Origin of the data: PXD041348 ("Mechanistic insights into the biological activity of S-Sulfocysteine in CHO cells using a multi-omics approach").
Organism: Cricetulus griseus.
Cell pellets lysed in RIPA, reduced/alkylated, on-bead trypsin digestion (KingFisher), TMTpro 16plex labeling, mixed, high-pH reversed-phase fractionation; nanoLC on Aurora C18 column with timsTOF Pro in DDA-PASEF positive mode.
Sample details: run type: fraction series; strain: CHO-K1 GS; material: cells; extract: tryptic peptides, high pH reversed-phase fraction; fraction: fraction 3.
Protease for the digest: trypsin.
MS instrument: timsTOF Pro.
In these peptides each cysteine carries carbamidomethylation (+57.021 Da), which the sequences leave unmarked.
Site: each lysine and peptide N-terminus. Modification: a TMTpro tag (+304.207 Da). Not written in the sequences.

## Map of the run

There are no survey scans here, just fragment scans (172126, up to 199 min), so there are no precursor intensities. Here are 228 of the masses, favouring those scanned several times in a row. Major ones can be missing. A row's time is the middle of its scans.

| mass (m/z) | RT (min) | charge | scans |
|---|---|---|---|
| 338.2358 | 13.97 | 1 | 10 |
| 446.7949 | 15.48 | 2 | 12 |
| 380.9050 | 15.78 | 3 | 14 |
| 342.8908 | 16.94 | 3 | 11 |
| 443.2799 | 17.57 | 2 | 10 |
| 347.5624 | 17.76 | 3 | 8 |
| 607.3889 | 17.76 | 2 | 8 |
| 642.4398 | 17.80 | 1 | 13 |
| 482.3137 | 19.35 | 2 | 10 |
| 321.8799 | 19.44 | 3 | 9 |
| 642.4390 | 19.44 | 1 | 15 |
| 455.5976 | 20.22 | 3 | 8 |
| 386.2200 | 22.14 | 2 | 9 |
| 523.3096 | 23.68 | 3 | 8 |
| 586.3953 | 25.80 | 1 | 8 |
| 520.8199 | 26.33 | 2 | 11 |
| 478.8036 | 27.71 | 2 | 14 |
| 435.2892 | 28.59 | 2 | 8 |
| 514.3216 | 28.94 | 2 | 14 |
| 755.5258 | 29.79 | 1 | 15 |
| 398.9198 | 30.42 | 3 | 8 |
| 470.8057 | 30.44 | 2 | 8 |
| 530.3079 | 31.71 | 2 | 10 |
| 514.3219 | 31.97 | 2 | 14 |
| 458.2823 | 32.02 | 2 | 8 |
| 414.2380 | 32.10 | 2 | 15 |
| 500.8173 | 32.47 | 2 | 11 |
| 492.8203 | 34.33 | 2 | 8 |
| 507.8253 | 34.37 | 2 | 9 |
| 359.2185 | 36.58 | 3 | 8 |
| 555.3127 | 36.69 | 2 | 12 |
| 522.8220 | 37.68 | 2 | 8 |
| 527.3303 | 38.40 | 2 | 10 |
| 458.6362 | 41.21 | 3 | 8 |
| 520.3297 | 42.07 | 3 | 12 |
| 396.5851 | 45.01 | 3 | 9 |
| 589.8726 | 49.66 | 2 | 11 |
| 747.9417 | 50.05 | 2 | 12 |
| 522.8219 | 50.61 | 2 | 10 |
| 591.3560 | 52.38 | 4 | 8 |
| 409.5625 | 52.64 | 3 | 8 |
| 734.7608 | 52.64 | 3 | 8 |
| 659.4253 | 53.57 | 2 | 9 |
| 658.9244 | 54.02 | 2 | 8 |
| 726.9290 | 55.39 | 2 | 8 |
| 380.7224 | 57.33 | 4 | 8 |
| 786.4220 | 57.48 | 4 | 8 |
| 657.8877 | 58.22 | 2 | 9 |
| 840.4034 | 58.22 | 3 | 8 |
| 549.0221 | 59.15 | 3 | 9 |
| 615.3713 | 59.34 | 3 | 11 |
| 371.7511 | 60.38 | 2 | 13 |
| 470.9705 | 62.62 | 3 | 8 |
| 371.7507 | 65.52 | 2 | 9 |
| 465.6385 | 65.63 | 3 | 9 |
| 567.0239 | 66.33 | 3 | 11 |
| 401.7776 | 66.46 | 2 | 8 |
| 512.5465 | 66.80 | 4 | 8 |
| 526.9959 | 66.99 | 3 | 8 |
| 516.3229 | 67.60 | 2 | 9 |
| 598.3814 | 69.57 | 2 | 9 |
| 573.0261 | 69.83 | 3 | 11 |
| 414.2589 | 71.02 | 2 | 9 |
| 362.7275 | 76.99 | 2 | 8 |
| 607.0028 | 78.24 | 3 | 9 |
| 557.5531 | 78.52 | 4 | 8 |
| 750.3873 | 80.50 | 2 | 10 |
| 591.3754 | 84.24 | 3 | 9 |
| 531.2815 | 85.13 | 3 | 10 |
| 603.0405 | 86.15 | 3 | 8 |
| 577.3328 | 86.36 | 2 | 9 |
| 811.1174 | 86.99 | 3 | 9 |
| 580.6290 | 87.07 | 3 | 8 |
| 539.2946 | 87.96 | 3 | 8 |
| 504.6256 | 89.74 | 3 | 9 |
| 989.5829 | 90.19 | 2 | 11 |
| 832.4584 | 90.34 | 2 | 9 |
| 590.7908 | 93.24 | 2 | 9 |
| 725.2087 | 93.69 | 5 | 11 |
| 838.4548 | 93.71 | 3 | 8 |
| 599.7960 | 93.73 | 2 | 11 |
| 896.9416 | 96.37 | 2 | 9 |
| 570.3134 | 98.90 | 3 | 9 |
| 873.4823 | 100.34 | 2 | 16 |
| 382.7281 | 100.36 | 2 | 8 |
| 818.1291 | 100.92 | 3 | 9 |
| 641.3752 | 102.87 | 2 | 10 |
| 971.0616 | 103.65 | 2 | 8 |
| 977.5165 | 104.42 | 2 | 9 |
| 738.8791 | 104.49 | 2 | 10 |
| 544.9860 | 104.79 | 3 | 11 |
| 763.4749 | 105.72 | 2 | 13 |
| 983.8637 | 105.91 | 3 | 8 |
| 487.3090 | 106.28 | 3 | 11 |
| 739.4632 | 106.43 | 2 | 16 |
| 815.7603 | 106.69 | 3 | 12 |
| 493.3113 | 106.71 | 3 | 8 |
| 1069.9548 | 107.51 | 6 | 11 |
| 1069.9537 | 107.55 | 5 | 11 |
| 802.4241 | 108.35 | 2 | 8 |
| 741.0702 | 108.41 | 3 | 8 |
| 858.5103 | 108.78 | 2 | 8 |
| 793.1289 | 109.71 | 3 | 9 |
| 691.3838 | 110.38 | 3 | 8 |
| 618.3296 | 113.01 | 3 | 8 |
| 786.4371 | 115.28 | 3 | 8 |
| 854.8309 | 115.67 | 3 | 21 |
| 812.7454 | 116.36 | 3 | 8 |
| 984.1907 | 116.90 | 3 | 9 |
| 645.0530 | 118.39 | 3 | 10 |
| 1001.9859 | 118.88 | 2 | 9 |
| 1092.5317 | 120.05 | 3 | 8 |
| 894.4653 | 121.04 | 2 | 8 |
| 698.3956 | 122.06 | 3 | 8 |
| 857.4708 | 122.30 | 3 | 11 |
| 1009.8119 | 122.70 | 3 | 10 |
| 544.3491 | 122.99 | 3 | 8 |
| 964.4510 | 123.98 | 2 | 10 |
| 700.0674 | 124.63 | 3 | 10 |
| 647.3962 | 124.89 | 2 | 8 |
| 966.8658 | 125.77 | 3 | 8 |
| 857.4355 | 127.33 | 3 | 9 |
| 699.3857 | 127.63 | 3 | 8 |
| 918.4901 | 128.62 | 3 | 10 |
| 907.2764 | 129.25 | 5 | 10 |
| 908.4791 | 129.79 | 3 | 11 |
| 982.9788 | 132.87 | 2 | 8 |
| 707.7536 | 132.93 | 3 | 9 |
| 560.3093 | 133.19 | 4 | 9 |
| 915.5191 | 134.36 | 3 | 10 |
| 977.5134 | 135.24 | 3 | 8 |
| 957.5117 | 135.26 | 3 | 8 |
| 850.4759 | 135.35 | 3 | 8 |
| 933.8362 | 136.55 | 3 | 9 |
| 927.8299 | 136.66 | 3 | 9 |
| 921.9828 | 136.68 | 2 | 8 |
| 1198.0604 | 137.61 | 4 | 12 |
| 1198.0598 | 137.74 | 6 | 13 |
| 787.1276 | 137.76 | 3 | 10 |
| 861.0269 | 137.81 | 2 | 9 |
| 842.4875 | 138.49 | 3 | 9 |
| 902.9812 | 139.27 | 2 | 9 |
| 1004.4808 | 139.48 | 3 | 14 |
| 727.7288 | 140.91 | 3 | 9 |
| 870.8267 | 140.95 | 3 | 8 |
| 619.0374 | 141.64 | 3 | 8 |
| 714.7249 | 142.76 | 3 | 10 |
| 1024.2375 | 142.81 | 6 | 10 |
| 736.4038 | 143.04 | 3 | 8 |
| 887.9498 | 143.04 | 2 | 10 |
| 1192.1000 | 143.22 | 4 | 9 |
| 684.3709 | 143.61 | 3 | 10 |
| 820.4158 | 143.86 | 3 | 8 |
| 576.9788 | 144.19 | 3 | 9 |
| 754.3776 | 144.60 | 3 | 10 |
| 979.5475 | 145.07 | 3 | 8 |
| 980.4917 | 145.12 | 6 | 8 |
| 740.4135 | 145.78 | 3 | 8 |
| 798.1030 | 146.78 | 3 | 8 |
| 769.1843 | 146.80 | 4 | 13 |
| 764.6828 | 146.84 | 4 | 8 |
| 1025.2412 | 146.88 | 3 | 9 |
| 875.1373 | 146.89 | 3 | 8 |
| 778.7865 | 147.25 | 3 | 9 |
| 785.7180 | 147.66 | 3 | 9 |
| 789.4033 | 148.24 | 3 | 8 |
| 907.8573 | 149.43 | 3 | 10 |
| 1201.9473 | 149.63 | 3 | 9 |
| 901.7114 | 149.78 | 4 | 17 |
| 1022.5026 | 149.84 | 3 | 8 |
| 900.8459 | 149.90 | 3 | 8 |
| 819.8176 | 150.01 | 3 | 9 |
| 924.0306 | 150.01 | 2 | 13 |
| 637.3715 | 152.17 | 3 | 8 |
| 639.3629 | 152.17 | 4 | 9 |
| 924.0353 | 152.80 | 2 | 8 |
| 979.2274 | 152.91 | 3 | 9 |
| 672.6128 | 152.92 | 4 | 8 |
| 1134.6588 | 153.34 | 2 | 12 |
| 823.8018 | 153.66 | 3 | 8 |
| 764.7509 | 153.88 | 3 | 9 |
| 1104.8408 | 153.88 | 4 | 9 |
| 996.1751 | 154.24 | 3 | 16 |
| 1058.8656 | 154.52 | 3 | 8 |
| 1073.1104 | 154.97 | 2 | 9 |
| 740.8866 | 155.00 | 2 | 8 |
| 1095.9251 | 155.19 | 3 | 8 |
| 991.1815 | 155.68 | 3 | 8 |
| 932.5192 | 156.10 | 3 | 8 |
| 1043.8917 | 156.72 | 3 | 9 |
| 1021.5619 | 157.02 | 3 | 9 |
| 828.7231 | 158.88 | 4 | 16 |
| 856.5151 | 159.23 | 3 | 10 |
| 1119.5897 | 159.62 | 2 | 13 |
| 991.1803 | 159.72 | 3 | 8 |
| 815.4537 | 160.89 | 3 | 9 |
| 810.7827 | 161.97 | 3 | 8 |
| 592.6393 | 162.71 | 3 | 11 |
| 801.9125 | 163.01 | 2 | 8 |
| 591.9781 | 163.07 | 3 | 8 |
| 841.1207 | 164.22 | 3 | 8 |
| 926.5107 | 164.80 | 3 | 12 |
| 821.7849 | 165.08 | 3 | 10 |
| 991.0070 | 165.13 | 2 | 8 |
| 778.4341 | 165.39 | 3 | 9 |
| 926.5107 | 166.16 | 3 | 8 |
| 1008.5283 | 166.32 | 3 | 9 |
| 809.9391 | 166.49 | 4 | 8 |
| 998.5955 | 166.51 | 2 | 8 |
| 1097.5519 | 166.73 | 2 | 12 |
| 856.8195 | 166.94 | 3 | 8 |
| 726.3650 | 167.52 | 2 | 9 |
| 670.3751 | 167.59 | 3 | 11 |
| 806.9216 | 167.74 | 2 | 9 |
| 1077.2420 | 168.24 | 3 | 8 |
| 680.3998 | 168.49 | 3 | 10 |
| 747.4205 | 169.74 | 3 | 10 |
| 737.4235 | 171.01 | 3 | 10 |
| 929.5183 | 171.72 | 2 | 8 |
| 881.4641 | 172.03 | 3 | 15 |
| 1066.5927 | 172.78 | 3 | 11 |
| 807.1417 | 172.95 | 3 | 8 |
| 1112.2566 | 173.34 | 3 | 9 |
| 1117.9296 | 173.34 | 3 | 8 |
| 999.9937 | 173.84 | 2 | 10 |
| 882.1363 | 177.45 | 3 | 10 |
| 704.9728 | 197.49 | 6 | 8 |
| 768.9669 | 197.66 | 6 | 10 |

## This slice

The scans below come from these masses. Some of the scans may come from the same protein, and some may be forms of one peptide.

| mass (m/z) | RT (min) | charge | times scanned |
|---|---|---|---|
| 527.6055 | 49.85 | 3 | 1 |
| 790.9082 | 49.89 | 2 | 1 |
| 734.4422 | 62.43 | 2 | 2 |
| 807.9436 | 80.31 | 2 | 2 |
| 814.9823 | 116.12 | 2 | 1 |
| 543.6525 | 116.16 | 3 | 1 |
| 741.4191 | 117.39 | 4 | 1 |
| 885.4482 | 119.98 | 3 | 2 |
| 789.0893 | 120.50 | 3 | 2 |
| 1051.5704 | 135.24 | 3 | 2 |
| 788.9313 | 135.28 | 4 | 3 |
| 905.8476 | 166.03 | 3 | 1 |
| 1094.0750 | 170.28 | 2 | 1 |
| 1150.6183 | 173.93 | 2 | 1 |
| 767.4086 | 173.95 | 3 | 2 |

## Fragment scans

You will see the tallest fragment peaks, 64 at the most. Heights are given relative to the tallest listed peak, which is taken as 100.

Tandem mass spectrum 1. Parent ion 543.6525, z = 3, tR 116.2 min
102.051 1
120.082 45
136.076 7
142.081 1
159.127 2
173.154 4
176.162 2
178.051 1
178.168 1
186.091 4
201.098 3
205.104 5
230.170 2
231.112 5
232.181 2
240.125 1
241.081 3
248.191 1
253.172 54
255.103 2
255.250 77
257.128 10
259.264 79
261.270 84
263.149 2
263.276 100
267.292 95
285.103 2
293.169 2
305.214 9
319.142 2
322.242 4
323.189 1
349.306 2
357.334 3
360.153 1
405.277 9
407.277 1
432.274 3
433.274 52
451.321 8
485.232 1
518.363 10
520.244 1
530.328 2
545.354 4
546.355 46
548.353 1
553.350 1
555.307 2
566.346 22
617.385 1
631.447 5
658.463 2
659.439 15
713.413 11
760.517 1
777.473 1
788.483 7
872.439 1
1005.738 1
Best match: QLLEQFDK
Posterior probability: 0.99
From: 2-hydroxyacyl-CoA lyase (Hacl1, A0A8C2N1A3)
Ion assignments: 451.321 y1; 566.346 y2; 713.413 y3; 433.274 b1; 546.355 b2; 659.439 b3; 788.483 b4; 405.277 a1; 518.363 a2; 631.447 a3; 120.082 imm(F); 305.214 whole tag

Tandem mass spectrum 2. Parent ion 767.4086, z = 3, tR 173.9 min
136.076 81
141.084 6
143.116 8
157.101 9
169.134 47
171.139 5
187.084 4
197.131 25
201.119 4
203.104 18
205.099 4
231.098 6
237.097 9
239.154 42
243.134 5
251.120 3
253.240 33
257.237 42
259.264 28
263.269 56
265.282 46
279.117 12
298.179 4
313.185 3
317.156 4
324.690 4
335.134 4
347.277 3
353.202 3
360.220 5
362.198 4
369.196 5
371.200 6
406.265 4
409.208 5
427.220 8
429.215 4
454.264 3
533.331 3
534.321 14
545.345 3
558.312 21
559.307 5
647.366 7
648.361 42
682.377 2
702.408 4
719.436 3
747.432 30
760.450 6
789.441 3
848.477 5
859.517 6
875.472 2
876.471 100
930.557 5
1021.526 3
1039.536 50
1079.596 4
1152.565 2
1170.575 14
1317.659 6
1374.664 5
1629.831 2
Best match: TQNVEYMFGVVGIPVTEI
Posterior probability: 0.99
From: 2-hydroxyacyl-CoA lyase (Hacl1, A0A8C2N1A3)
Ion assignments: 362.198 y3; 558.312 y5; 406.265 b1; 534.321 b2; 648.361 b3; 747.432 b4; 876.471 b5; 1039.536 b6; 1170.575 b7; 1317.659 b8; 1374.664 b9; 1629.831 b12; 243.134 y2-H2O; 1021.526 b6-H2O; 1152.565 b7-H2O; 719.436 a4; 848.477 a5; 203.104 internal-TE-CO; 205.099 internal-FG; 231.098 internal-TE; 251.120 internal-MF-CO; 279.117 internal-MF; 313.185 internal-GVVG; 427.220 internal-PVTE; 136.076 imm(Y)

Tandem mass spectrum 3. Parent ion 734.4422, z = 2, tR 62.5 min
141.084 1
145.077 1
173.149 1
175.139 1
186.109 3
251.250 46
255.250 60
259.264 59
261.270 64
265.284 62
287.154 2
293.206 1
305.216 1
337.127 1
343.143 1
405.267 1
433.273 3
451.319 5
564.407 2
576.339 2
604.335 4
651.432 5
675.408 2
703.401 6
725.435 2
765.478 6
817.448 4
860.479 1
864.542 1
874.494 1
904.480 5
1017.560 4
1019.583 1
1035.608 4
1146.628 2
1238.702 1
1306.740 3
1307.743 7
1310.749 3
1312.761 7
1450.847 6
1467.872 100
Best match: QGNVNSIK
Posterior probability: 0.90
From: 2-hydroxyacyl-CoA lyase (Hacl1, A0A8C2N1A3)
Ion assignments: 451.319 y1; 564.407 y2; 651.432 y3; 765.478 y4; 864.542 y5; 1035.608 y7; 433.273 b1; 604.335 b3; 703.401 b4; 817.448 b5; 904.480 b6; 1017.560 b7; 576.339 a3; 675.408 a4; 725.435 precursor-H2O 2+; 1467.872 precursor; 305.216 whole tag

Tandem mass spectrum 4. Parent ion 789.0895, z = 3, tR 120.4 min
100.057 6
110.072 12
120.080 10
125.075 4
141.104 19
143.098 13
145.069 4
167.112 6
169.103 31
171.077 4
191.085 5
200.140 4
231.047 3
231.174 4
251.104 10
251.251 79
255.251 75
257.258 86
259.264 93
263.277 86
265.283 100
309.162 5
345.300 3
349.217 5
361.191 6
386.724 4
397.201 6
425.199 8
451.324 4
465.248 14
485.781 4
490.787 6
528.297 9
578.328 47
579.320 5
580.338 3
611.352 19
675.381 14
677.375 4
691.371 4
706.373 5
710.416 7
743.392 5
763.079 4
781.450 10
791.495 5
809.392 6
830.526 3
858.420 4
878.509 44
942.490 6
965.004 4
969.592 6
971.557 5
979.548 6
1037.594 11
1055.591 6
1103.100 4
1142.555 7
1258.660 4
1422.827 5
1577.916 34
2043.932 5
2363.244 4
Best match: CLPPPVSMAETPAVCK
Posterior probability: 0.99
From: 2-hydroxyacyl-CoA lyase (Hacl1, A0A8C2N1A3)
Ion assignments: 451.324 y1; 611.352 y2; 710.416 y3; 781.450 y4; 878.509 y5; 979.548 y6; 465.248 b1; 578.328 b2; 675.381 b3; 1055.591 b7; 942.490 y15-NH3 2+; 1037.594 b7-H2O

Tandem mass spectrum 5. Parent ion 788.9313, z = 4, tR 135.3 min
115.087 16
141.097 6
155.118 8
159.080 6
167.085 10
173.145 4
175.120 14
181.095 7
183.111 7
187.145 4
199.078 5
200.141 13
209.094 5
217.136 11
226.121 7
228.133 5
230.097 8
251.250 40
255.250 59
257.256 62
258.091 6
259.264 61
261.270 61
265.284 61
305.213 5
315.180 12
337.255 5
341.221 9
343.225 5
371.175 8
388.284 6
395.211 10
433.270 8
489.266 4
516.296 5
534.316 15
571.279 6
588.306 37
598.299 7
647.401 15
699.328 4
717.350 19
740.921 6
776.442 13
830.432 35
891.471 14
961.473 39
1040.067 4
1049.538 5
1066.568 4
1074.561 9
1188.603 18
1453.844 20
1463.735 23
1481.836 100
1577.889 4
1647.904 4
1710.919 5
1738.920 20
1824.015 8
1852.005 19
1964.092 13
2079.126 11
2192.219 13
Best match: QTLEDASKPCLINIMIEPQSTR
Posterior probability: 0.99
From: 2-hydroxyacyl-CoA lyase (Hacl1, A0A8C2N1A3)
Ion assignments: 175.120 y1; 588.306 y5; 717.350 y6; 830.432 y7; 961.473 y8; 1074.561 y9; 1188.603 y10; 433.270 b1; 534.316 b2; 647.401 b3; 776.442 b4; 891.471 b5; 1049.538 b7; 1481.836 b8; 1738.920 b10; 1852.005 b11; 2079.126 b13; 1040.067 b13 2+; 2192.219 b14; 571.279 y5-NH3; 1453.844 a8; 1710.919 a10; 1824.015 a11; 371.175 internal-PCL; 598.299 internal-PCLIN; 305.213 whole tag

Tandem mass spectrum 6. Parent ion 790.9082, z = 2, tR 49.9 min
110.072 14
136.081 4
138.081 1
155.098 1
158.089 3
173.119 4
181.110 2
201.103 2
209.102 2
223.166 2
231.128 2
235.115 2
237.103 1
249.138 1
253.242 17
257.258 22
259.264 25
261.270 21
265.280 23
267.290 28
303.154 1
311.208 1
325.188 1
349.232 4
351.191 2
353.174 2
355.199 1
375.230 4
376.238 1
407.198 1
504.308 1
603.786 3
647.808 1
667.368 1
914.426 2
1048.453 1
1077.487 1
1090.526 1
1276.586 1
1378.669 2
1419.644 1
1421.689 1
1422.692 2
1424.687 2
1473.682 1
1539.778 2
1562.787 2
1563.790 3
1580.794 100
Best match: GAAYSHAEDSIR
Posterior probability: 0.90
From: 2-hydroxyacyl-CoA lyase (Hacl1, A0A8C2N1A3)
Ion assignments: 375.230 y3; 914.426 y8; 1077.487 y9; 504.308 b3; 667.368 b4; 603.786 b9 2+; 158.089 y1-NH3; 1580.794 precursor; 110.072 imm(H)

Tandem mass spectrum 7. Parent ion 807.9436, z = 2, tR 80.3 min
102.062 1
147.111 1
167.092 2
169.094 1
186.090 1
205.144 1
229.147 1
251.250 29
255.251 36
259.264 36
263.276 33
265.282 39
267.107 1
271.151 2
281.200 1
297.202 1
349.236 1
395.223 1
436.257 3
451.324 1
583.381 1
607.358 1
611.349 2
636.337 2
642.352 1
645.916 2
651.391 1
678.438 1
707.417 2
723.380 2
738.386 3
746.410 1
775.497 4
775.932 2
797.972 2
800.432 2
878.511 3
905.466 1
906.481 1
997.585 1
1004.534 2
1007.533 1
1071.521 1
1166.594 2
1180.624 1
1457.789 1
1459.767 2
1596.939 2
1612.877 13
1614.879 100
Compared with scan 4, the neutral mass is about 750.37 Da lighter. Shared peaks include scan 4's y1, y2 and y5.
Best match: MAETPAVCK
Posterior probability: 0.75
From: 2-hydroxyacyl-CoA lyase (Hacl1, A0A8C2N1A3), if the peptide is right
Ion assignments: 451.324 y1; 611.349 y2; 878.511 y5; 436.257 b1; 636.337 b3; 905.466 b6; 1004.534 b7; 1614.879 precursor

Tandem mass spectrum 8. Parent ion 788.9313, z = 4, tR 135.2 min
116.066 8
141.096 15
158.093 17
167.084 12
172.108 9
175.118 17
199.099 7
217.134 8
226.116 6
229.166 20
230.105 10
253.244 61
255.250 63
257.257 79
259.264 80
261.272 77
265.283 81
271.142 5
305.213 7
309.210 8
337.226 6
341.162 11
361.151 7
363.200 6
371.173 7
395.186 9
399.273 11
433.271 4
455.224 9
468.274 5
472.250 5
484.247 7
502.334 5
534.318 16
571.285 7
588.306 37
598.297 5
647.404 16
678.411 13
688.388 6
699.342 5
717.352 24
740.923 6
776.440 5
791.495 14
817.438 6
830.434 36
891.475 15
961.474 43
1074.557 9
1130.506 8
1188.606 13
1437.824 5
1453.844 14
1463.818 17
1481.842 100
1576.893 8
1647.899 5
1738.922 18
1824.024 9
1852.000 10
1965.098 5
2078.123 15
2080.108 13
Same precursor as scan 5 and at about the same time. The peaks in common include scan 5's b11, y1, y5, y6, y7, y8, y9 and y10.
Best match: QTLEDASKPCLINIMIEPQSTR
Posterior probability: 0.99
From: 2-hydroxyacyl-CoA lyase (Hacl1, A0A8C2N1A3)
Ion assignments: 175.118 y1; 363.200 y3; 588.306 y5; 717.352 y6; 830.434 y7; 961.474 y8; 1074.557 y9; 1188.606 y10; 433.271 b1; 534.318 b2; 647.404 b3; 776.440 b4; 891.475 b5; 1481.842 b8; 1738.922 b10; 1852.000 b11; 1965.098 b12; 158.093 y1-NH3; 571.285 y5-NH3; 699.342 y6-H2O; 1463.818 b8-H2O; 1453.844 a8; 1824.024 a11; 371.173 internal-PCL; 598.297 internal-PCLIN; 305.213 whole tag
Apparently also in the isolation window: YPLLLQSIGQNTEEPAER/3 at m/z 788.09, with 472.250 y4; 678.411 b3; 791.495 b4; 1130.506 y10

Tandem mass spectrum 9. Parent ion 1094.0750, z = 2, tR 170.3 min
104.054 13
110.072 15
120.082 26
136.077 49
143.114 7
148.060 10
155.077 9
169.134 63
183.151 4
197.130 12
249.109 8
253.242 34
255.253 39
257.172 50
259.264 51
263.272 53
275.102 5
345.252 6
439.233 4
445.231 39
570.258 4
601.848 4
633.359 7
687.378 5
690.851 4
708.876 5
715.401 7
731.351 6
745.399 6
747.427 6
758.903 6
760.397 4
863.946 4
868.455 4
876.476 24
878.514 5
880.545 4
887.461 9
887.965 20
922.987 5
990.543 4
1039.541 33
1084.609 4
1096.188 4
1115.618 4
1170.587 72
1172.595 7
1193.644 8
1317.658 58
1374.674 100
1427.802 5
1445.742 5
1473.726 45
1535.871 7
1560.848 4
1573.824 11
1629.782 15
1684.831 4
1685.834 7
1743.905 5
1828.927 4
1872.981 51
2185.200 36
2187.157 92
Compared with scan 2, the neutral mass is about 113.07 Da lighter. The peaks in common include scan 2's b4, b5, b6, b7, b8 and b9.
Best match: TQNVEYMFGVVGIPVTE
Posterior probability: 0.99
From: 2-hydroxyacyl-CoA lyase (Hacl1, A0A8C2N1A3)
Ion assignments: 148.060 y1; 249.109 y2; 445.231 y4; 747.427 b4; 876.476 b5; 1039.541 b6; 1170.587 b7; 1317.658 b8; 1374.674 b9; 1473.726 b10; 1445.742 a10; 104.054 imm(M); 120.082 imm(F); 136.077 imm(Y)

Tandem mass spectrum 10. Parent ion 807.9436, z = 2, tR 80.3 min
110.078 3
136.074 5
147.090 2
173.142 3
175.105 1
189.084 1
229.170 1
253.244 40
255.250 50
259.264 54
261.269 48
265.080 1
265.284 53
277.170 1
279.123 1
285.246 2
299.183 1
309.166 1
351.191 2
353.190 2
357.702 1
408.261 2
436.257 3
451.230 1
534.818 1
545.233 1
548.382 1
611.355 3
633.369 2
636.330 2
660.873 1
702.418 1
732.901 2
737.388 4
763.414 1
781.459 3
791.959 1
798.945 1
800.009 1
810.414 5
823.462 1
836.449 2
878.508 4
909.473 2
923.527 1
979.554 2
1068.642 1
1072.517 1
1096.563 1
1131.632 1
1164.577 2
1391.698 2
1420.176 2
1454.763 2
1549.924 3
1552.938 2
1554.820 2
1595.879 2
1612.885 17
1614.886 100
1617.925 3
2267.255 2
Relative to scan 4, the neutral mass is about 750.37 Da lighter. Shared peaks include that scan's y2, y4, y5 and y6.
Best match: MAETPAVCK
Posterior probability: 0.70
From: 2-hydroxyacyl-CoA lyase (Hacl1, A0A8C2N1A3), if the peptide is right
Ion assignments: 611.355 y2; 781.459 y4; 878.508 y5; 979.554 y6; 436.257 b1; 636.330 b3; 737.388 b4; 1164.577 b8; 408.261 a1; 798.945 precursor-H2O 2+; 1614.886 precursor

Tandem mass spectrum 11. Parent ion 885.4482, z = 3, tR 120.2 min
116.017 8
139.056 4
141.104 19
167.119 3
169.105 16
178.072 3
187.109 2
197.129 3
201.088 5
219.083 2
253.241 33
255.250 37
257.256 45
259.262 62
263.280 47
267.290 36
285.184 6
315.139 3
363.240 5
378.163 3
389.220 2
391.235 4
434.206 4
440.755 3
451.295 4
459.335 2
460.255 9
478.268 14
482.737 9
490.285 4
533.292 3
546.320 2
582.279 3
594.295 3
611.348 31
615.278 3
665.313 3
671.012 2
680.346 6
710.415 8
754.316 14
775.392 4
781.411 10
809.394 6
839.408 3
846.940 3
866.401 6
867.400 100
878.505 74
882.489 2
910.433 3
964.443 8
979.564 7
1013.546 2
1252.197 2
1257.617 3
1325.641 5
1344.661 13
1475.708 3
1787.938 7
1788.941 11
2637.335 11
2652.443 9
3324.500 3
Compared with scan 4, this peptide measures about 289.08 Da heavier. Recurring here: scan 4's y2, y3, y5 and y6. Moved by the same mass: scan 4's b1 to 754.316 (b3 here), b2 to 867.400 (b4 here), b3 to 964.443 (b5 here), b7 to 1344.661 (b9 here).
Best match: ECCLPPPVSMAETPAVCK
Posterior probability: 0.99
From: 2-hydroxyacyl-CoA lyase (Hacl1, A0A8C2N1A3)
Ion assignments: 611.348 y2; 710.415 y3; 391.235 y4 2+; 878.505 y5; 979.564 y6; 490.285 y6 2+; 1787.938 y14; 594.295 b2; 754.316 b3; 867.400 b4; 964.443 b5; 1257.617 b8; 1344.661 b9; 1475.708 b10; 839.408 a4; 478.268 internal-PPPVS; 615.278 internal-PVSMAE; 1788.941 y14 isotope

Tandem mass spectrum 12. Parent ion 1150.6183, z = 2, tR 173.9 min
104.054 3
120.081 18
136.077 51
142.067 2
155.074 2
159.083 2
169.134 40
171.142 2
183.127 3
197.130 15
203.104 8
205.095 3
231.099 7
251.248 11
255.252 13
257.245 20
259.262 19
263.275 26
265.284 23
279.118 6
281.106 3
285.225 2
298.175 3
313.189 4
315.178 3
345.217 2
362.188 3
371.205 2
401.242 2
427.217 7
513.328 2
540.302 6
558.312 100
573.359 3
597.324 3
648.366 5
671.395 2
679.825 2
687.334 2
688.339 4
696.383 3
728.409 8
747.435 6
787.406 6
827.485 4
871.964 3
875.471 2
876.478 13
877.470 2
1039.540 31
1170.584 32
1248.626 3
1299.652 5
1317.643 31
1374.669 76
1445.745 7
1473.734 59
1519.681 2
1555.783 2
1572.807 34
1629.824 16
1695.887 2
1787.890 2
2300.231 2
The same neutral mass as scan 2, at another charge and at about the same time. The peaks in common include scan 2's b5, b6, b7, b8, b9, b12, y3 and y5.
Best match: TQNVEYMFGVVGIPVTEI
Posterior probability: 0.99
From: 2-hydroxyacyl-CoA lyase (Hacl1, A0A8C2N1A3)
Ion assignments: 362.188 y3; 558.312 y5; 671.395 y6; 728.409 y7; 827.485 y8; 648.366 b3; 747.435 b4; 876.478 b5; 1039.540 b6; 1170.584 b7; 1317.643 b8; 1374.669 b9; 1473.734 b10; 1572.807 b11; 1629.824 b12; 540.302 y5-H2O; 1299.652 b8-H2O; 1555.783 b11-NH3; 1445.745 a10; 169.134 internal-PV-CO; 197.130 internal-PV; 203.104 internal-TE-CO; 205.095 internal-FG; 231.099 internal-TE; 279.118 internal-MF; 298.175 internal-PVT; 313.189 internal-GVVG; 427.217 internal-PVTE; 104.054 imm(M); 120.081 imm(F); 136.077 imm(Y)

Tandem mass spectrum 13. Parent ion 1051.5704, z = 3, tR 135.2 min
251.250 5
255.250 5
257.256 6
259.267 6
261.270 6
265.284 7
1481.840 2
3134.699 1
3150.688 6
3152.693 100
Best match: QTLEDASKPCLINIMIEPQSTR
Posterior probability: 0.60
From: 2-hydroxyacyl-CoA lyase (Hacl1, A0A8C2N1A3), if the peptide is right
Ion assignments: 1481.840 b8; 3152.693 precursor

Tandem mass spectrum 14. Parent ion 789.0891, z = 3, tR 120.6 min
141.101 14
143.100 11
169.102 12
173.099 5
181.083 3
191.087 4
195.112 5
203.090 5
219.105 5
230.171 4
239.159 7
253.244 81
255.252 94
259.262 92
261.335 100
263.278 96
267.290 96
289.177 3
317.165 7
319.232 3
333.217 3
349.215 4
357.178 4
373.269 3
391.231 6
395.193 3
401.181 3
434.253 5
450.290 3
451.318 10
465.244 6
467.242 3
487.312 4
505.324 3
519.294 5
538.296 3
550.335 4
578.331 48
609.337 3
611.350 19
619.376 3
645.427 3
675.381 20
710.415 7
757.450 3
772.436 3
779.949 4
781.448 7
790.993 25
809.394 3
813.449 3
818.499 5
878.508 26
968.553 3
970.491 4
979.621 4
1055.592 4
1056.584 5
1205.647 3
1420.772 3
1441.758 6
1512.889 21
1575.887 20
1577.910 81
The same precursor as scan 4 and at about the same time. The peaks in common include scan 4's b2, b3, b7, y1, y2, y3, y4 and y5.
Best match: CLPPPVSMAETPAVCK
Posterior probability: 0.99
From: 2-hydroxyacyl-CoA lyase (Hacl1, A0A8C2N1A3)
Ion assignments: 451.318 y1; 611.350 y2; 710.415 y3; 781.448 y4; 391.231 y4 2+; 878.508 y5; 465.244 b1; 578.331 b2; 675.381 b3; 772.436 b4; 968.553 b6; 1055.592 b7; 550.335 a2

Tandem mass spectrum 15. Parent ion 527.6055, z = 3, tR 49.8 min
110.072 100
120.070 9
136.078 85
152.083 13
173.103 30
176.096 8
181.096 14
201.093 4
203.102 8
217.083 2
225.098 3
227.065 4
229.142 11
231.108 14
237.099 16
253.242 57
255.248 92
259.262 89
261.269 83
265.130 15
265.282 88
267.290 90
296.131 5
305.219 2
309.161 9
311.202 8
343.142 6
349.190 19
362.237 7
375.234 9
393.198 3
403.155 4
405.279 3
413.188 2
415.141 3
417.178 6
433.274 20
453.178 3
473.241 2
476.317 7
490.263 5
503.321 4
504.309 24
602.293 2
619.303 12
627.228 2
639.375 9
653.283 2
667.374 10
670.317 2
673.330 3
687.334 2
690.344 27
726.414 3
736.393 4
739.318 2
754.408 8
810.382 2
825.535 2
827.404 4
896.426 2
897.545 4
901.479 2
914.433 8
Same neutral mass as scan 6, in a different charge state and at about the same time. Shared peaks include that scan's b3, b4, y3 and y8.
Best match: GAAYSHAEDSIR
Posterior probability: 0.99
From: 2-hydroxyacyl-CoA lyase (Hacl1, A0A8C2N1A3)
Ion assignments: 375.234 y3; 490.263 y4; 619.303 y5; 690.344 y6; 827.404 y7; 914.433 y8; 362.237 b1; 433.274 b2; 504.309 b3; 667.374 b4; 754.408 b5; 473.241 y4-NH3; 810.382 y7-NH3; 896.426 y8-H2O; 736.393 b5-H2O; 405.279 a2; 476.317 a3; 726.414 a5; 110.072 imm(H); 136.078 imm(Y)

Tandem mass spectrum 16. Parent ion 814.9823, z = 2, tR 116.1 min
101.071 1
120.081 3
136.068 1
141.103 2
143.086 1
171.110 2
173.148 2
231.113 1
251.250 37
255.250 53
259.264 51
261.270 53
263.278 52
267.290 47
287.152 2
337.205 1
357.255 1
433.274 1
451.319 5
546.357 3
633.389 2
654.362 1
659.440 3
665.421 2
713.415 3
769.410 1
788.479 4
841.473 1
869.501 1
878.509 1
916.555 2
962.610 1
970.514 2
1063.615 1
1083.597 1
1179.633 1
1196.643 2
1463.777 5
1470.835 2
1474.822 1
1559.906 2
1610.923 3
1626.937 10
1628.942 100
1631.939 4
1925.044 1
Same neutral mass as scan 1, in a different charge state and at about the same time. The peaks in common include that scan's b1, b2, b3, b4, y1 and y3.
Best match: QLLEQFDK
Posterior probability: 0.90
From: 2-hydroxyacyl-CoA lyase (Hacl1, A0A8C2N1A3)
Ion assignments: 451.319 y1; 713.415 y3; 841.473 y4; 970.514 y5; 1083.597 y6; 433.274 b1; 546.357 b2; 659.440 b3; 788.479 b4; 1063.615 b6; 1628.942 precursor; 101.071 imm(Q); 120.081 imm(F)

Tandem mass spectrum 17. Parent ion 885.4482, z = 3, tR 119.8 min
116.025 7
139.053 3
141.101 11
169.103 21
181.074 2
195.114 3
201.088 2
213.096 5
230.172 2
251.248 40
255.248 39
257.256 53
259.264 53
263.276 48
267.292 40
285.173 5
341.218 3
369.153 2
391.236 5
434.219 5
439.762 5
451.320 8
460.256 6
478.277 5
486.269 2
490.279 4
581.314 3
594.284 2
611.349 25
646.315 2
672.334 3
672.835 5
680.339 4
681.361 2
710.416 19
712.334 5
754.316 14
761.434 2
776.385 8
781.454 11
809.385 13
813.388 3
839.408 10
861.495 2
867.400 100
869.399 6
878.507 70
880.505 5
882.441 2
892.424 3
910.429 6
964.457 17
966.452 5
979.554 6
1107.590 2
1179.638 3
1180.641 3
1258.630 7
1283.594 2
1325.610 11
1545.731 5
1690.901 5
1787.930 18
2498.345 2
Same precursor as scan 11 and at about the same time. The peaks in common include scan 11's b5, y2, y3, y4 2+, y5, y6, y6 2+ and y14.
Best match: ECCLPPPVSMAETPAVCK
Posterior probability: 0.99
From: 2-hydroxyacyl-CoA lyase (Hacl1, A0A8C2N1A3)
Ion assignments: 451.320 y1; 611.349 y2; 710.416 y3; 781.454 y4; 391.236 y4 2+; 878.507 y5; 439.762 y5 2+; 979.554 y6; 490.279 y6 2+; 1179.638 y8; 1690.901 y13; 1787.930 y14; 594.284 b2; 754.316 b3; 867.400 b4; 964.457 b5; 581.314 y8-H2O 2+; 839.408 a4; 195.114 internal-PP; 201.088 internal-AE; 1180.641 y8 isotope

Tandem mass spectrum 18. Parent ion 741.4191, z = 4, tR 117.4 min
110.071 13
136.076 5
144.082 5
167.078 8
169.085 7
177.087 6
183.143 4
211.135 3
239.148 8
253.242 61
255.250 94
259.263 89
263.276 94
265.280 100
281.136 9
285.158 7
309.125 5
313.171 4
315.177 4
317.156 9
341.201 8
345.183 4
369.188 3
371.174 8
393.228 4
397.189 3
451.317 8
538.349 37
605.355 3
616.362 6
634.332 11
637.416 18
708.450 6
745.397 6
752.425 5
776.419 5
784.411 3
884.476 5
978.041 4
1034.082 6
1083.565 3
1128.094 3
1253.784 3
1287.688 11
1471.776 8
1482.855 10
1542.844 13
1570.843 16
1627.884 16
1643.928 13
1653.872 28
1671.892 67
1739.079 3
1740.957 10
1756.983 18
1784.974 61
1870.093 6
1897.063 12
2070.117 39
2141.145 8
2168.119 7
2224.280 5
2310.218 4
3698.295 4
Best match: AEELGNNVRPSVTLLGDANAVSK
Posterior probability: 0.99
From: 2-hydroxyacyl-CoA lyase (Hacl1, A0A8C2N1A3)
Ion assignments: 451.317 y1; 538.349 y2; 637.416 y3; 708.450 y4; 634.332 b3; 1287.688 b9; 1471.776 b11; 1570.843 b12; 1671.892 b13; 1784.974 b14; 978.041 b16 2+; 2070.117 b17; 2141.145 b18; 1128.094 b19 2+; 1653.872 b13-H2O; 884.476 b14-NH3 2+; 1542.844 a12; 1756.983 a14

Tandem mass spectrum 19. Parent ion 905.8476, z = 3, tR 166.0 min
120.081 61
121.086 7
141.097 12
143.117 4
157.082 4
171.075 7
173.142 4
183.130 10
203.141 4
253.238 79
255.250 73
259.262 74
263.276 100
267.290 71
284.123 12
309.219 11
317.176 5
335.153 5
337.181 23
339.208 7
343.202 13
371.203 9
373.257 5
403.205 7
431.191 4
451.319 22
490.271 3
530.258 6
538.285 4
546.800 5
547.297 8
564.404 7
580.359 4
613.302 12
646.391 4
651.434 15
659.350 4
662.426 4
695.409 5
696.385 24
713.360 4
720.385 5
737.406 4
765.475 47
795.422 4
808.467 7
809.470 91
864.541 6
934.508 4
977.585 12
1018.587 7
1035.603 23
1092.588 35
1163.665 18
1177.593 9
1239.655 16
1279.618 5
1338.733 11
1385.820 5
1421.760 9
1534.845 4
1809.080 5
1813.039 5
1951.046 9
Against scan 3, this peptide measures about 1247.65 Da heavier. Shared peaks include scan 3's y1, y2, y3, y4, y5 and y7. Shifted by that mass: scan 3's b4 to 1951.046 (b15 here).
Best match: YIDIPADFVTLQGNVNSIK
Posterior probability: 0.99
From: 2-hydroxyacyl-CoA lyase (Hacl1, A0A8C2N1A3)
Ion assignments: 451.319 y1; 564.404 y2; 651.434 y3; 765.475 y4; 864.541 y5; 1035.603 y7; 1163.665 y8; 696.385 b3; 809.470 b4; 1092.588 b7; 1239.655 b8; 1338.733 b9; 1951.046 b15; 1018.587 y7-NH3; 1421.760 b10-H2O; 1534.845 b11-H2O; 284.123 internal-PAD; 431.191 internal-PADF; 530.258 internal-PADFV; 120.081 imm(F); 121.086 imm(F) isotope

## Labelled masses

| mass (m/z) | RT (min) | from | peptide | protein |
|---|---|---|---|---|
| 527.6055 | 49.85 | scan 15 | GAAYSHAEDSIR | Hacl1 |
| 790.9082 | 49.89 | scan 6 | GAAYSHAEDSIR | Hacl1 |
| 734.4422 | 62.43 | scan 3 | QGNVNSIK | Hacl1 |
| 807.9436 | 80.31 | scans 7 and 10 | MAETPAVCK (uncertain) | Hacl1, if the peptide is right |
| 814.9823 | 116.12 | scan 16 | QLLEQFDK | Hacl1 |
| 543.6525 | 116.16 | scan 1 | QLLEQFDK | Hacl1 |
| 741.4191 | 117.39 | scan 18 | AEELGNNVRPSVTLLGDANAVSK | Hacl1 |
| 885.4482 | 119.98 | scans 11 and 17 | ECCLPPPVSMAETPAVCK | Hacl1 |
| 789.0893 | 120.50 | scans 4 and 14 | CLPPPVSMAETPAVCK | Hacl1 |
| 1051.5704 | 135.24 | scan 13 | QTLEDASKPCLINIMIEPQSTR (uncertain) | Hacl1, if the peptide is right |
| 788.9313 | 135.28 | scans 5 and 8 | QTLEDASKPCLINIMIEPQSTR | Hacl1 |
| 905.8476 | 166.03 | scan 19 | YIDIPADFVTLQGNVNSIK | Hacl1 |
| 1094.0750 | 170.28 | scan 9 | TQNVEYMFGVVGIPVTE | Hacl1 |
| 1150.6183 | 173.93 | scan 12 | TQNVEYMFGVVGIPVTEI | Hacl1 |
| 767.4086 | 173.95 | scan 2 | TQNVEYMFGVVGIPVTEI | Hacl1 |

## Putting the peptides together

- Scans 1, 2, 3, 4, 5, 6, 8, 9, 11, 12, 14, 15, 16, 17, 18 and 19: 10 peptides of 2-hydroxyacyl-CoA lyase (Hacl1, A0A8C2N1A3). These scans cover residues 23-40, 137-155, 158-175, 193-204, 278-308 and 514-535 of its 548 residues. Scans 7, 10 and 13 may belong here too.